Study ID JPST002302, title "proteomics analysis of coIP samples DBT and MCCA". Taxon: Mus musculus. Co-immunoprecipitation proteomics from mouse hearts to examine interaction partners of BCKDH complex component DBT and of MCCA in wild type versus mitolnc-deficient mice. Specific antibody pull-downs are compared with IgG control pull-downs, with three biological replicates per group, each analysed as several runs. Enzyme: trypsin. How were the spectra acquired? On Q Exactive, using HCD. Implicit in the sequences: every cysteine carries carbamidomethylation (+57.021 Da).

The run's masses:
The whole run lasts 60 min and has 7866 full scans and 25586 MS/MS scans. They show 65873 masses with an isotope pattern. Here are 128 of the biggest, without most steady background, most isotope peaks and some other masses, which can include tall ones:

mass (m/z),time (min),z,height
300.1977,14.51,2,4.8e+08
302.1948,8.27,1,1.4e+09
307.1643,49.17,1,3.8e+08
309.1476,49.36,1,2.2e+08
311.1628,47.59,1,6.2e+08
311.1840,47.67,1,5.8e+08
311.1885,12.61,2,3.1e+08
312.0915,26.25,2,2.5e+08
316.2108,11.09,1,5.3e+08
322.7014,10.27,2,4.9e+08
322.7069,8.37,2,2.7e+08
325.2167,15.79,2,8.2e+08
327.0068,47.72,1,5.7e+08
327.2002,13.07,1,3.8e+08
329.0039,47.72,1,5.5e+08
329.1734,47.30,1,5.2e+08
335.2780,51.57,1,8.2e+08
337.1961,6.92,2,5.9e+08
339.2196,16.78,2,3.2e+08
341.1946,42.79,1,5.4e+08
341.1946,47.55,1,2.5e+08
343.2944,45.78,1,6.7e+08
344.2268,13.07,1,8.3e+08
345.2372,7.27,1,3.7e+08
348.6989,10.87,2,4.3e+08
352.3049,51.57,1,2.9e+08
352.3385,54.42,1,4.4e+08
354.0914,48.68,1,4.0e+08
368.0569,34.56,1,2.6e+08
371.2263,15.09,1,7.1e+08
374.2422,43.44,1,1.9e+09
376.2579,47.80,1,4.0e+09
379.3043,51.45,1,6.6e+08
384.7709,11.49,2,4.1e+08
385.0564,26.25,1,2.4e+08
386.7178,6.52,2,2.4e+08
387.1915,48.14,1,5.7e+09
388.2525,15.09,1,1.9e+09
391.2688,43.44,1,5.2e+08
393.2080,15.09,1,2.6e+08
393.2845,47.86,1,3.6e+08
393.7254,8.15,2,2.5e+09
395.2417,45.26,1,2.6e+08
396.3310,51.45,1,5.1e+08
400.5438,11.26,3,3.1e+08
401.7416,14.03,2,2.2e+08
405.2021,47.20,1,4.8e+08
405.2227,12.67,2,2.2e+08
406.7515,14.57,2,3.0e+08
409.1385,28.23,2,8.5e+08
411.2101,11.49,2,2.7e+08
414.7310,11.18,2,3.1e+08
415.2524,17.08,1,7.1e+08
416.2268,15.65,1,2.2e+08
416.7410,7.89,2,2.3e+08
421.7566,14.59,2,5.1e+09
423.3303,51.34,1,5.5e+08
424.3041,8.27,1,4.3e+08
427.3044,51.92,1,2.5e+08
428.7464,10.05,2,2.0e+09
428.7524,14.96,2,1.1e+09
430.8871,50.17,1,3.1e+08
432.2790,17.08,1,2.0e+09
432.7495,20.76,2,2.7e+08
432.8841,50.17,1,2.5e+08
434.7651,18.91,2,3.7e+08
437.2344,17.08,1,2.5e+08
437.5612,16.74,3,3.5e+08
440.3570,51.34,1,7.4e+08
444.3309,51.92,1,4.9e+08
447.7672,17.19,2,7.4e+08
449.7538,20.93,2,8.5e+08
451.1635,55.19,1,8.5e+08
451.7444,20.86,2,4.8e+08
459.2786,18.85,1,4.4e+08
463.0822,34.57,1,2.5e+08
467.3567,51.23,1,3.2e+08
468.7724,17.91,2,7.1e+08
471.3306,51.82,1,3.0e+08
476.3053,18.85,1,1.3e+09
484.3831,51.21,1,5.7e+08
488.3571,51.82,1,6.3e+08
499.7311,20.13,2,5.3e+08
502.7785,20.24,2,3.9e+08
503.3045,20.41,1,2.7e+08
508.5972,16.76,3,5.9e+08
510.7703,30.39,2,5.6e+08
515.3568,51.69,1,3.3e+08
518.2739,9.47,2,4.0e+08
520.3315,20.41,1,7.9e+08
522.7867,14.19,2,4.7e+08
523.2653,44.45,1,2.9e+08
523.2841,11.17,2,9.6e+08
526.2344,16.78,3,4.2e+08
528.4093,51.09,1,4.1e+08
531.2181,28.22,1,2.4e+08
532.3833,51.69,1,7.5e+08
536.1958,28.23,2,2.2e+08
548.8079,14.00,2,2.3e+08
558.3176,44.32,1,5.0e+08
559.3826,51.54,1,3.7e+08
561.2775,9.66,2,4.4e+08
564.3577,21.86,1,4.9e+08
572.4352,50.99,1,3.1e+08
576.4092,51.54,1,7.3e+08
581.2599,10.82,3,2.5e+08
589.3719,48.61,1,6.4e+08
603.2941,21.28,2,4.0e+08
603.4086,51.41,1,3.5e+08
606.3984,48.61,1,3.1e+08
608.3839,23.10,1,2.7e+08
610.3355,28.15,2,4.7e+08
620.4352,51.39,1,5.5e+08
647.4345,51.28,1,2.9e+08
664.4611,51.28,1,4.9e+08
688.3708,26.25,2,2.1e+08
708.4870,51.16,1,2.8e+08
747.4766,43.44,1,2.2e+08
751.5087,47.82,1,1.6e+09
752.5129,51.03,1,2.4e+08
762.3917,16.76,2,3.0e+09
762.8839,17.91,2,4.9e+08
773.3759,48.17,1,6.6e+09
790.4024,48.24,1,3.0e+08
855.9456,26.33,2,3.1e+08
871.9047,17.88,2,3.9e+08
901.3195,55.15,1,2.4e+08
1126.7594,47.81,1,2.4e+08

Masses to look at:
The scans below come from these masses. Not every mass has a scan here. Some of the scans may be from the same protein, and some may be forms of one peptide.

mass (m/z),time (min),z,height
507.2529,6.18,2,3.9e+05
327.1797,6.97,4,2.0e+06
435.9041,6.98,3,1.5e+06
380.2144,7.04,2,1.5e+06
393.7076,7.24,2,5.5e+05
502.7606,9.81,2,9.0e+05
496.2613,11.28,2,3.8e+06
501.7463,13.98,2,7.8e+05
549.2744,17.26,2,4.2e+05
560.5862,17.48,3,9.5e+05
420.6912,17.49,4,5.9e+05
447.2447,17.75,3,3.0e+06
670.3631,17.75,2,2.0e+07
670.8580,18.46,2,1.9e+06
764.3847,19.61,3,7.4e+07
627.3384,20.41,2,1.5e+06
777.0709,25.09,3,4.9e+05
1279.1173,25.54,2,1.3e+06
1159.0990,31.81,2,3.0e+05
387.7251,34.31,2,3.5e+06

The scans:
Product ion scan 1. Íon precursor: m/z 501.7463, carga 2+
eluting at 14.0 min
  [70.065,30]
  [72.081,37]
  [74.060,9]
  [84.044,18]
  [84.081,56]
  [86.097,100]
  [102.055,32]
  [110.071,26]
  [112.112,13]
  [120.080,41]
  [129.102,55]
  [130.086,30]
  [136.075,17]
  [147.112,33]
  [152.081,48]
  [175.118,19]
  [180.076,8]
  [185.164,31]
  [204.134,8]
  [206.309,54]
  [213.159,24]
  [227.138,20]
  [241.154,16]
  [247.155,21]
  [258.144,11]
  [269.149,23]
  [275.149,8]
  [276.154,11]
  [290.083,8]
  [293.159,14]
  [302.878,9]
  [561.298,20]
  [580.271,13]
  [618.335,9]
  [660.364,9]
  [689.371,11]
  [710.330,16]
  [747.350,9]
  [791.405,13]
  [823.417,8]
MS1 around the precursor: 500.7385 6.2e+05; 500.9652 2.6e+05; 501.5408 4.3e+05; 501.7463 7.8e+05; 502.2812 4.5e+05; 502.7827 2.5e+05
Marked peaks: y_1 = 147.112; y_2 = 276.154; y_6 = 710.330; y_7 = 823.417; b_1 = 180.076; b_2 = 293.159; b_5 = 580.271; y_1-H2O = 129.102; y_1-NH3 = 130.086; y_2-H2O = 258.144; b_2-H2O = 275.149; a_1 = 152.081; imm. T = 74.060; imm. E-H2O = 84.044; imm. K-NH3 = 84.081; imm. L/I = 86.097; imm. E = 102.055; imm. H = 110.071; imm. F = 120.080
Shortlist:
1. [Acetyl]-HLTGEFEK (85%)
Source protein: GTP-binding nuclear protein Ran (Ran, P62827) (or a close relative)

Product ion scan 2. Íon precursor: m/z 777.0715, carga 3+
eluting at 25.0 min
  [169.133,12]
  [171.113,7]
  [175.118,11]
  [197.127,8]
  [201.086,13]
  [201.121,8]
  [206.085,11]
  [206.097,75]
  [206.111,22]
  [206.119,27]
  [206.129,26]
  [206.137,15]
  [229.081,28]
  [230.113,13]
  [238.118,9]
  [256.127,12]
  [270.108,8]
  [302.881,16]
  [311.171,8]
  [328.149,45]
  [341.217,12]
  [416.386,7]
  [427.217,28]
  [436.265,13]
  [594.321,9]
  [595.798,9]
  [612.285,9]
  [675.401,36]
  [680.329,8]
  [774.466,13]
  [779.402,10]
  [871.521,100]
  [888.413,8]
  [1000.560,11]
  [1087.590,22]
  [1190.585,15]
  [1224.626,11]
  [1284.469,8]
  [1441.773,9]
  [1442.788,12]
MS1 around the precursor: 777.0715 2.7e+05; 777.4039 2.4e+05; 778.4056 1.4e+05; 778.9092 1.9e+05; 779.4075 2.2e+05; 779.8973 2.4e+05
Marked peaks: y_7 = 675.401; y_8 = 774.466; y_9 = 871.521; y_9++ = 436.265; y_10 = 1000.560; y_11 = 1087.590; y_15 = 1441.773; b_3 = 328.149; b_4 = 427.217; b_8 = 888.413; internal PAS-H2O = 238.118; internal PAS = 256.127; internal PVGG = 311.171; y_15 13C = 1442.788
Shortlist:
1. [Formyl]-ADIVMTQTPASVSEPVGGTVTIK (40%)

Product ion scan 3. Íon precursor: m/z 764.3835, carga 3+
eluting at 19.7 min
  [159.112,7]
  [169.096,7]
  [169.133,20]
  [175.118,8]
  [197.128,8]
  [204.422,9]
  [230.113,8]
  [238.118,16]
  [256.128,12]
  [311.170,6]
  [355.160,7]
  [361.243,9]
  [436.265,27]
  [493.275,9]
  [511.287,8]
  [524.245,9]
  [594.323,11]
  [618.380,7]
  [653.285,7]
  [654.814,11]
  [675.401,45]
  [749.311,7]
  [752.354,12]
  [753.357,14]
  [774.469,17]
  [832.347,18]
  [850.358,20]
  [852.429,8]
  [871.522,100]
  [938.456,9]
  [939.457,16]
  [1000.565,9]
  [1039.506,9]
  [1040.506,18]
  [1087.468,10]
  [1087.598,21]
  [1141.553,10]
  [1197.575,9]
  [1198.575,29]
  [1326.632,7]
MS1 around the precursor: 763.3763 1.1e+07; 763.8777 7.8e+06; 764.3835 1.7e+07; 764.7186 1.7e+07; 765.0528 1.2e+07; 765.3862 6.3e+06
Marked peaks: y_3 = 361.243; y_6 = 618.380; y_7 = 675.401; y_8 = 774.469; y_9 = 871.522; y_9++ = 436.265; y_10 = 1000.565; y_11 = 1087.598; b_7 = 749.311; b_8 = 850.358; b_4-H2O = 355.160; b_8-H2O = 832.347; b_11-H2O = 1087.468; internal PA = 169.096; internal PV-CO = 169.133; internal PV = 197.128; internal TQ = 230.113; internal PAS-H2O = 238.118; internal PAS = 256.128; internal PVGG = 311.170; internal PVGGTV = 511.287
Shortlist:
1. ADSVM[Oxidation]TQTPASVSEPVGGTVTIK (40%)

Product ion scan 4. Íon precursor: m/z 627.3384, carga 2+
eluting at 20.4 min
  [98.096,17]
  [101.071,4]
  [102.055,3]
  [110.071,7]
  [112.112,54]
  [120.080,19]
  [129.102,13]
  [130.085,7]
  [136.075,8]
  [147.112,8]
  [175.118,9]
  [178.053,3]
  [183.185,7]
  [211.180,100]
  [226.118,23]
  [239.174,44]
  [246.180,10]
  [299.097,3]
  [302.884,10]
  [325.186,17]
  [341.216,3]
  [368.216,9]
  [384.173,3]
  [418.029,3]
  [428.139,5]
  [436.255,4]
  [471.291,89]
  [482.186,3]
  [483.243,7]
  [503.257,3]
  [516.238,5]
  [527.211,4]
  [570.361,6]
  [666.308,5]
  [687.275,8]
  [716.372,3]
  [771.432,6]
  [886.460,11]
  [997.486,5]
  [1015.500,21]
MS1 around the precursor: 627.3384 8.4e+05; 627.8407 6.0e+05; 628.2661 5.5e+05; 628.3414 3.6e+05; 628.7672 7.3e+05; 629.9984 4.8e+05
Marked peaks: y_1 = 147.112; y_2 = 246.180; y_4 = 471.291; y_5 = 570.361; y_7 = 771.432; y_8 = 886.460; y_9 = 1015.500; b_2 = 239.174; b_3 = 368.216; b_4 = 483.243; y_1-H2O = 129.102; y_1-NH3 = 130.085; y_9-H2O = 997.486; b_6-H2O = 666.308; a_1 = 98.096; a_2 = 211.180; internal PQ = 226.118; internal VPQ = 325.186; imm. Q = 101.071; imm. E = 102.055
Shortlist:
1. [Delta:H(2)C(2)]-VLEDNSVPQVK (85%)
Source protein: Pyruvate dehydrogenase E1 component subunit beta, mitochondrial (Pdhb, Q9D051)

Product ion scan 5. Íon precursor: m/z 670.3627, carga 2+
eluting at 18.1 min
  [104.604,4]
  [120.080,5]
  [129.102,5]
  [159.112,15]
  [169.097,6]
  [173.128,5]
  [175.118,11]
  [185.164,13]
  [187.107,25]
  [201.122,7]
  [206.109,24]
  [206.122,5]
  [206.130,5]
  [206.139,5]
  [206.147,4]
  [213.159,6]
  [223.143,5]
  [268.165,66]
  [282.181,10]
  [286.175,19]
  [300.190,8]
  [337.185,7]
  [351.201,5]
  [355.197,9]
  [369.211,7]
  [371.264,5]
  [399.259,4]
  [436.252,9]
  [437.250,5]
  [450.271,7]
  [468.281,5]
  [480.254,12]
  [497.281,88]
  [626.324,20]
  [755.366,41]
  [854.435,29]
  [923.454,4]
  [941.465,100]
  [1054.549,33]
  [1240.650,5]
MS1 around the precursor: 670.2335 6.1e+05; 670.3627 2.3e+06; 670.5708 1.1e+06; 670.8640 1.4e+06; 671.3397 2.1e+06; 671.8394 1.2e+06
Marked peaks: y_1 = 175.118; y_4 = 497.281; y_5 = 626.324; y_6 = 755.366; y_7 = 854.435; y_8 = 941.465; y_9 = 1054.549; y_11 = 1240.650; b_2 = 187.107; b_3 = 286.175; b_4 = 399.259; y_4-NH3 = 480.254; y_8-H2O = 923.454; b_2-H2O = 169.097; b_3-H2O = 268.165; b_5-H2O = 468.281; a_2 = 159.112; a_4 = 371.264; internal IS-CO = 173.128; internal VI-CO = 185.164; internal IS = 201.122; internal VI = 213.159; internal SVI-H2O = 282.181; internal SVI = 300.190
Shortlist:
1. VSVISVEEPPQR (99%)
Source protein: Electron transfer flavoprotein subunit beta (Etfb, Q9DCW4)

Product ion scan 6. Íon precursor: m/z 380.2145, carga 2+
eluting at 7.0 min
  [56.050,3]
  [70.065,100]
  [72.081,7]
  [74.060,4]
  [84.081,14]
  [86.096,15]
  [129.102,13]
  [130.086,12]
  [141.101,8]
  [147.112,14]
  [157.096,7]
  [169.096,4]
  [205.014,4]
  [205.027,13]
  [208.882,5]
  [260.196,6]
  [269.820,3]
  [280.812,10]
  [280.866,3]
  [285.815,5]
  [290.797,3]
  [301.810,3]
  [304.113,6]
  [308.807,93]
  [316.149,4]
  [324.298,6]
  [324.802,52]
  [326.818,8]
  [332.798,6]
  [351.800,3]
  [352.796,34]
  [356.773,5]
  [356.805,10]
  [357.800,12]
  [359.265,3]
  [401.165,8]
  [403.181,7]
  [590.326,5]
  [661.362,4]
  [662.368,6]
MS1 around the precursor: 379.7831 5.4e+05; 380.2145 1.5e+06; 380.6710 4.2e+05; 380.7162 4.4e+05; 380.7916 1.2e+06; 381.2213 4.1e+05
Marked peaks: y_1 = 147.112; y_2 = 260.196; y_3 = 359.265; y_6 = 662.368; b_4 = 401.165; y_1-H2O = 129.102; y_1-NH3 = 130.086; a_2 = 157.096; internal SSE = 304.113; internal SEV = 316.149; internal SSEV = 403.181; imm. P = 70.065; imm. V = 72.081; imm. K-NH3 = 84.081; imm. L/I = 86.096
Shortlist:
1. PSSEVIK (60%)
Source protein: ELAV-like protein 1 (Elavl1, P70372), if the peptide is right

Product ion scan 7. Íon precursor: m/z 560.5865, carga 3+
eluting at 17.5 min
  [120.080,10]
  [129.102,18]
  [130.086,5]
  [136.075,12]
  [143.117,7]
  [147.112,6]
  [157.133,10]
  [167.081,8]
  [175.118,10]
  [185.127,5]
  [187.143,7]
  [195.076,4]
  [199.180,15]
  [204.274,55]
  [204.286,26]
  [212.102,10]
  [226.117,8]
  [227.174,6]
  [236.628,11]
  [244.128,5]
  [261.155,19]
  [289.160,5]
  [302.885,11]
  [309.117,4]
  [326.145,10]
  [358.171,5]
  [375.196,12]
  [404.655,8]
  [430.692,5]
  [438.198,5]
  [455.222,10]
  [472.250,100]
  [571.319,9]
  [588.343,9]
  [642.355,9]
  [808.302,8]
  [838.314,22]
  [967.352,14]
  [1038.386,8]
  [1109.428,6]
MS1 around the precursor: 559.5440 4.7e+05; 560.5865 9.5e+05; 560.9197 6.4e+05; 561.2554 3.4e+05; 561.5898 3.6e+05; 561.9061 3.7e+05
Marked peaks: y_1 = 147.112; y_2 = 261.155; y_3 = 375.196; y_4 = 472.250; y_4++ = 236.628; y_5 = 571.319; y_6 = 642.355; b_2 = 227.174; b_8 = 838.314; b_9 = 967.352; b_10 = 1038.386; b_11 = 1109.428; y_1-H2O = 129.102; y_1-NH3 = 130.086; y_2-NH3 = 244.128; y_3-NH3 = 358.171; y_4-NH3 = 455.222; a_2 = 199.180; internal IA-CO = 157.133; internal IA = 185.127; internal PN = 212.102; internal PNN = 326.145
Shortlist:
1. LIASVADDEAAVPNNK with an iron(III) ion in place of three protons (+52.911 Da) (unlocalised) (90%)
Source protein: L-lactate dehydrogenase B chain (Ldhb, P16125)

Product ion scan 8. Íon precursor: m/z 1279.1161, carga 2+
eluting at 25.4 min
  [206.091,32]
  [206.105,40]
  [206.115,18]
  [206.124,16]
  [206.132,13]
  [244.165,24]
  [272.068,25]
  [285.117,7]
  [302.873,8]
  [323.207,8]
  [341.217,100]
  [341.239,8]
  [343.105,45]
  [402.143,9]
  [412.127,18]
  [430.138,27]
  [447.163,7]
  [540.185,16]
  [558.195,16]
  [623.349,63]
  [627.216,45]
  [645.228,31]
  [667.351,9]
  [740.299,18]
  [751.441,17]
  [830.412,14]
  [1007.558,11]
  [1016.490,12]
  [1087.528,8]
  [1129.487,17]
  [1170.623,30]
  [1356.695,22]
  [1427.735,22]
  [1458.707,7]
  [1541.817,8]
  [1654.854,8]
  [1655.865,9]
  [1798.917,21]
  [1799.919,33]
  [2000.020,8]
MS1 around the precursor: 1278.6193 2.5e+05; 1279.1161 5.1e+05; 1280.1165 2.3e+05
Marked peaks: y_2 = 244.165; y_3 = 341.217; y_6 = 623.349; y_7 = 751.441; y_9 = 1007.558; y_10 = 1170.623; y_11 = 1356.695; y_3-H2O = 323.207
Shortlist:
1. SVSTSGYSYMHWYQQKPGQPPK picked at isotope +1 (90%)
Source protein: Ig kappa chain V-III region PC 6684 (P01670)

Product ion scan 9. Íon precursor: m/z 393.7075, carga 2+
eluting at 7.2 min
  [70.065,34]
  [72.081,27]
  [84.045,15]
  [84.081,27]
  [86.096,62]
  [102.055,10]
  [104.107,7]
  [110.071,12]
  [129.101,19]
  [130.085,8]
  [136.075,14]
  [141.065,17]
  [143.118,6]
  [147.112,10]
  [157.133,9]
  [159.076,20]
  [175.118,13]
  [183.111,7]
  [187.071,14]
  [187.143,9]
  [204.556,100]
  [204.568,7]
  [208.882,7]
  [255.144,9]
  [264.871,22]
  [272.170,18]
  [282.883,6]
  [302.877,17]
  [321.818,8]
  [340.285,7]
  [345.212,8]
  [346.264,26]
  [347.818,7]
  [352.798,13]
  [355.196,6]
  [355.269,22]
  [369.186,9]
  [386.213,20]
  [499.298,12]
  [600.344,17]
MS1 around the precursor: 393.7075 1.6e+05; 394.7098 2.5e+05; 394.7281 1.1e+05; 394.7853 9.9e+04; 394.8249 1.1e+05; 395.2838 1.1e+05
Marked peaks: y_1 = 175.118; y_2 = 272.170; y_3 = 386.213; y_4 = 499.298; y_5 = 600.344; b_2 = 187.071; y_2-NH3 = 255.144; y_3-NH3 = 369.186; a_2 = 159.076; imm. P = 70.065; imm. E-H2O = 84.045; imm. L/I = 86.096; imm. E = 102.055
Shortlist:
1. GETLNPR (90%)
Source protein: Retinol dehydrogenase 13 (Rdh13, Q8CEE7)

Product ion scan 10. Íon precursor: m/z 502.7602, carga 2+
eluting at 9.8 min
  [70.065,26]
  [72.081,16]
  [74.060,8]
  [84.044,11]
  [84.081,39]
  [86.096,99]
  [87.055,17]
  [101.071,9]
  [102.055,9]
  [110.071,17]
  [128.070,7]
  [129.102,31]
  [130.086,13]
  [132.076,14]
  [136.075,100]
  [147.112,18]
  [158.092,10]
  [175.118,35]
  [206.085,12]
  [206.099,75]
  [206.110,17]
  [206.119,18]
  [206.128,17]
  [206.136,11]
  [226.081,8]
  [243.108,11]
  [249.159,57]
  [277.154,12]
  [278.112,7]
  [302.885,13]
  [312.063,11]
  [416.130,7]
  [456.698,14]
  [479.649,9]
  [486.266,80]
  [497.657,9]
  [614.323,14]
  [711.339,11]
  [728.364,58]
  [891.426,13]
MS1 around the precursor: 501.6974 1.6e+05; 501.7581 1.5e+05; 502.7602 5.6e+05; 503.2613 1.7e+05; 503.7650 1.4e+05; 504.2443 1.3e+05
Marked peaks: y_1 = 175.118; y_4 = 486.266; y_5 = 614.323; y_6 = 728.364; y_7 = 891.426; b_2 = 277.154; y_1-NH3 = 158.092; y_6-NH3 = 711.339; a_2 = 249.159; internal NQ = 243.108; internal YN = 278.112; imm. P = 70.065; imm. V = 72.081; imm. Q-NH3 = 84.044; imm. L/I = 86.096; imm. N = 87.055; imm. Q = 101.071; imm. Y = 136.075
Shortlist:
1. LYNQPVDR (98%)
Source protein: Solute carrier family 25 member 34 (Slc25a34, A2ADF7)

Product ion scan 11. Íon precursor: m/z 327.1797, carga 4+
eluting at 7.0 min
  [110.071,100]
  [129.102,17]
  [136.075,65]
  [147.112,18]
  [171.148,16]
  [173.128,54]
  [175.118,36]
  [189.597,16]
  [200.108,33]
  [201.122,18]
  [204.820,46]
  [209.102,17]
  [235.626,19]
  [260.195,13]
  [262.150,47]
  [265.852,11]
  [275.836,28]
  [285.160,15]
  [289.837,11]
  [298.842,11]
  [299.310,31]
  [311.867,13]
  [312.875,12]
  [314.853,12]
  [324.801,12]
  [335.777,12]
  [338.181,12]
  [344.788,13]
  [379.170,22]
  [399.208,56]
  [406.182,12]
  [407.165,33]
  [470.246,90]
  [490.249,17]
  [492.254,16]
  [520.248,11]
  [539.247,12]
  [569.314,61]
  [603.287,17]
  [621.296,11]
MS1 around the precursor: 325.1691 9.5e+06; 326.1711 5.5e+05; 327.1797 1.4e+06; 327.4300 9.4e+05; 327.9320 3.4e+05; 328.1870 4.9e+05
Marked peaks: y_1 = 175.118; y_2 = 262.150; y_3 = 399.208; y_3++ = 200.108; y_4 = 470.246; y_4++ = 235.626; y_5 = 569.314; y_5++ = 285.160; b_4-H2O = 406.182; b_4-NH3 = 407.165; b_5-NH3 = 520.248; b_6-NH3 = 621.296; internal TV-CO = 173.128; internal TV = 201.122; internal AH = 209.102; imm. H = 110.071
Shortlist:
1. QGTHITVVAHSR (90%)
Source protein: Pyruvate dehydrogenase E1 component subunit beta, mitochondrial (Pdhb, Q9D051)

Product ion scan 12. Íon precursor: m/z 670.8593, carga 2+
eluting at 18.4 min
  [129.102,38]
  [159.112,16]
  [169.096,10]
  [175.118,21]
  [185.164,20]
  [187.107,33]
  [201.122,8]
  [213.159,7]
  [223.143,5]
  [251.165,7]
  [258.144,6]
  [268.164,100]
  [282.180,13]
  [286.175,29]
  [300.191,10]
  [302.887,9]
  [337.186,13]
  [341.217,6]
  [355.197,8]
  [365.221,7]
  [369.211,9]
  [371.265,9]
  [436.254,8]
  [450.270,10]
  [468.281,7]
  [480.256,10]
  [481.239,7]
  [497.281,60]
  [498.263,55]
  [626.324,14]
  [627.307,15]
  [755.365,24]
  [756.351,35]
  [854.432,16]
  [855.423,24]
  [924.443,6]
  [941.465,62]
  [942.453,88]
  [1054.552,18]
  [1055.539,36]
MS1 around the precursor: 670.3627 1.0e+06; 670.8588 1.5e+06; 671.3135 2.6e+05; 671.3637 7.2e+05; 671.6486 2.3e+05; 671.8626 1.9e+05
Marked peaks: y_1 = 175.118; y_4 = 497.281; y_5 = 626.324; y_6 = 755.365; y_7 = 854.432; y_8 = 941.465; y_9 = 1054.552; b_2 = 187.107; b_3 = 286.175; y_4-NH3 = 480.256; y_8-NH3 = 924.443; b_2-H2O = 169.096; b_3-H2O = 268.164; b_5-H2O = 468.281; a_2 = 159.112; internal VI-CO = 185.164; internal IS = 201.122; internal VI = 213.159; internal SVI-H2O = 282.180; internal SVI = 300.191
Shortlist:
1. VSVISVEEPPQR picked at isotope +1 (65%)
2. VSVISVEEPPQ[Deamidated]R (20%)
Source protein: Electron transfer flavoprotein subunit beta (Etfb, Q9DCW4)

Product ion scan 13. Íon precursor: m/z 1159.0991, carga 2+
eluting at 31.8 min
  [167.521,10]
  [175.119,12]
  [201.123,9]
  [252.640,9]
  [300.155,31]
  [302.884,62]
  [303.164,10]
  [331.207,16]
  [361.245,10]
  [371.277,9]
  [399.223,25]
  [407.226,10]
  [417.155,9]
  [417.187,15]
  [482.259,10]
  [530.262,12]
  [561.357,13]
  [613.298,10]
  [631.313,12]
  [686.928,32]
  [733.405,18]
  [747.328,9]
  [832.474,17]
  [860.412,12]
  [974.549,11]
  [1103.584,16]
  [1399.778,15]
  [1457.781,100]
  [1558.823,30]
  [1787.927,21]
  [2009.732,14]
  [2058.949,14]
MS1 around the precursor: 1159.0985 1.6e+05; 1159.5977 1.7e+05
Marked peaks: y_3 = 361.245; y_5 = 561.357; y_11 = 1103.584; y_15 = 1457.781; y_16 = 1558.823; y_18 = 1787.927; b_3 = 300.155; b_4 = 399.223; b_5 = 530.262; b_6 = 631.313; b_8 = 860.412; b_6-H2O = 613.298; internal TV = 201.123
Shortlist:
1. ADIVMTQTPASVSEP[Oxidation]VGGTVTIK (35%)

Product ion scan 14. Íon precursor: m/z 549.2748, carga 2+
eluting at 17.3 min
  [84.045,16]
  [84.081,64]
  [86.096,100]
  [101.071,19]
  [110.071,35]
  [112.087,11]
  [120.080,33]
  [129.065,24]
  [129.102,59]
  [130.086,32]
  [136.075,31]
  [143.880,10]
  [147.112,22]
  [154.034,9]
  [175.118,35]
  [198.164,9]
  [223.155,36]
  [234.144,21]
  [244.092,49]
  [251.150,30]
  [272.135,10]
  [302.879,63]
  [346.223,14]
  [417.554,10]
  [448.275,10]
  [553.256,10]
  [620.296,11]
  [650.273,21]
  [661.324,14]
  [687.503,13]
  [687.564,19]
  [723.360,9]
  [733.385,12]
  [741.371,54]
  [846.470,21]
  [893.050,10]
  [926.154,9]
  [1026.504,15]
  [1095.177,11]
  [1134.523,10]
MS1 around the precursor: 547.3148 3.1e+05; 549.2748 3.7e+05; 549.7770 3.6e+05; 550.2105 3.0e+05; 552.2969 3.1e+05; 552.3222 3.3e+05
Marked peaks: y_1 = 147.112; y_2 = 234.144; y_4 = 448.275; y_7 = 741.371; y_10 = 1026.504; b_2 = 129.065; b_3 = 244.092; b_7 = 650.273; y_1-H2O = 129.102; y_1-NH3 = 130.086; y_7-H2O = 723.360; a_2 = 101.071; imm. K-NH3 = 84.081; imm. L/I = 86.096
Shortlist:
1. AGDLGVDLTSK plus a sodium ion in place of a proton (+21.982 Da), site not determined (90%)
Source protein: Electron transfer flavoprotein subunit beta (Etfb, Q9DCW4)

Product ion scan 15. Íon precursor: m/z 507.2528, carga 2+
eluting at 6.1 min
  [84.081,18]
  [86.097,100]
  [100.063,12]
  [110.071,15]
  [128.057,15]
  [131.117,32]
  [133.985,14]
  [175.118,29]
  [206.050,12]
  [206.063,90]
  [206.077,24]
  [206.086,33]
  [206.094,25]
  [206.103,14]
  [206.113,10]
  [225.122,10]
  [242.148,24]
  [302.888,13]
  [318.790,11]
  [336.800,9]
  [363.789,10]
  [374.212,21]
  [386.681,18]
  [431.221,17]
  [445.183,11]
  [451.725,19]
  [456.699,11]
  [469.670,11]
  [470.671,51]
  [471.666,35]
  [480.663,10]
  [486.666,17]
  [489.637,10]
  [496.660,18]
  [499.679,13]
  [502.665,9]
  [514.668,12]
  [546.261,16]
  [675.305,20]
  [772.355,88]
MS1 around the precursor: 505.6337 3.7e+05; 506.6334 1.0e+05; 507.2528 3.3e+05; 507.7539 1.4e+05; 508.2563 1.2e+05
Marked peaks: y_1 = 175.118; y_3 = 374.212; y_5 = 546.261; y_6 = 675.305; y_7 = 772.355; y_7++ = 386.681; b_2 = 242.148; b_2-NH3 = 225.122; imm. L/I = 86.097
Shortlist:
1. IQPEGDAQR (90%)
Source protein: Complex I assembly factor TIMMDC1, mitochondrial (Timmdc1, Q8BUY5)

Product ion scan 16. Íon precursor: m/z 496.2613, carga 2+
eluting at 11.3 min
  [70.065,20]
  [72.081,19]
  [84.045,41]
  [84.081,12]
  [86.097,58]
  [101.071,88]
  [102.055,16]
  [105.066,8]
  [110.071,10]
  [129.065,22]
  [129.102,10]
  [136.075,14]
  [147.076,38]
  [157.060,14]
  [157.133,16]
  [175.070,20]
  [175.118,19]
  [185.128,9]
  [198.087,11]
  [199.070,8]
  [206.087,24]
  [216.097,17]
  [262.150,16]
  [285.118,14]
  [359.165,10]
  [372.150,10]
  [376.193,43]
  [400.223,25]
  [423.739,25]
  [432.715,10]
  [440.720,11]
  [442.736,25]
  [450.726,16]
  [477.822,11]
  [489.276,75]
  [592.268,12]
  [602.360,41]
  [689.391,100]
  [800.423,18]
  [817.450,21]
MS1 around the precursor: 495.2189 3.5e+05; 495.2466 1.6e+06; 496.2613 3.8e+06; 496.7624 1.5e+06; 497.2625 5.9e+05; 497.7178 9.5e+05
Marked peaks: y_1 = 175.118; y_2 = 262.150; y_3 = 376.193; y_4 = 489.276; y_5 = 602.360; y_6 = 689.391; y_7 = 817.450; b_2 = 175.070; y_3-NH3 = 359.165; y_7-NH3 = 800.423; y_7-H2O++ = 400.223; b_2-H2O = 157.060; b_3-H2O = 285.118; b_4-H2O = 372.150; a_2 = 147.076; internal SQ-H2O = 198.087; internal SQ = 216.097; imm. Q-NH3 = 84.045; imm. L/I = 86.097; imm. Q = 101.071
Shortlist:
1. SSQSLLNSR (99%)
Source protein: ScFv B8E5 protein (scFv B8E5, Q6KB05)

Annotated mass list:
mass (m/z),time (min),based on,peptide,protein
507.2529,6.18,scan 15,IQPEGDAQR,Timmdc1
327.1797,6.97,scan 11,QGTHITVVAHSR,Pdhb
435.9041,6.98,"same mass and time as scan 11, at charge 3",QGTHITVVAHSR,Pdhb
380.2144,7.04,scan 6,PSSEVIK (uncertain),"Elavl1, if the peptide is right"
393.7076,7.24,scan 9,GETLNPR,Rdh13
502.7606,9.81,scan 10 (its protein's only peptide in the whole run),LYNQPVDR,Slc25a34 (rests on one peptide)
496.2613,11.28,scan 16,SSQSLLNSR,scFv B8E5
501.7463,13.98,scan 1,[Acetyl]-HLTGEFEK,Ran (or a close relative)
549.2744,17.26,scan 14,AGDLGVDLTSK with a sodium ion in place of a proton (+21.982 Da); the site is not settled,Etfb
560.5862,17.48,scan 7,"LIASVADDEAAVPNNK, carrying an iron(III) ion in place of three protons (+52.911 Da) at an undetermined site",Ldhb
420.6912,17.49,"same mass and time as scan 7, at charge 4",LIASVADDEAAVPNNK with an iron(III) ion in place of three protons (+52.911 Da) (unlocalised),Ldhb
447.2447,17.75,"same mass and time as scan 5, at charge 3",VSVISVEEPPQR,Etfb
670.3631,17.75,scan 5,VSVISVEEPPQR,Etfb
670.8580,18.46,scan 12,VSVISVEEPPQR picked at isotope +1 (uncertain),Etfb
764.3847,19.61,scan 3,ADSVM[Oxidation]TQTPASVSEPVGGTVTIK (only a guess),-
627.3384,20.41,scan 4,[Delta:H(2)C(2)]-VLEDNSVPQVK,Pdhb
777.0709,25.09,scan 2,[Formyl]-ADIVMTQTPASVSEPVGGTVTIK (only a guess),-
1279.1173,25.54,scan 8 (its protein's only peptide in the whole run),SVSTSGYSYMHWYQQKPGQPPK picked at isotope +1,Ig kappa chain V-III region PC 6684 (P01670) (rests on one peptide)
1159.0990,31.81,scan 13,ADIVMTQTPASVSEP[Oxidation]VGGTVTIK (only a guess),-
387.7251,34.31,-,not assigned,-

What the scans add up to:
- Scans 4 and 11: 2 peptides of Pyruvate dehydrogenase E1 component subunit beta, mitochondrial (Pdhb, Q9D051). These scans cover residues 233-244 and 337-347 of its 359 residues.
- Scans 5, 12 and 14: 2 peptides of Electron transfer flavoprotein subunit beta (Etfb, Q9DCW4). These scans cover residues 211-233 of its 255 residues.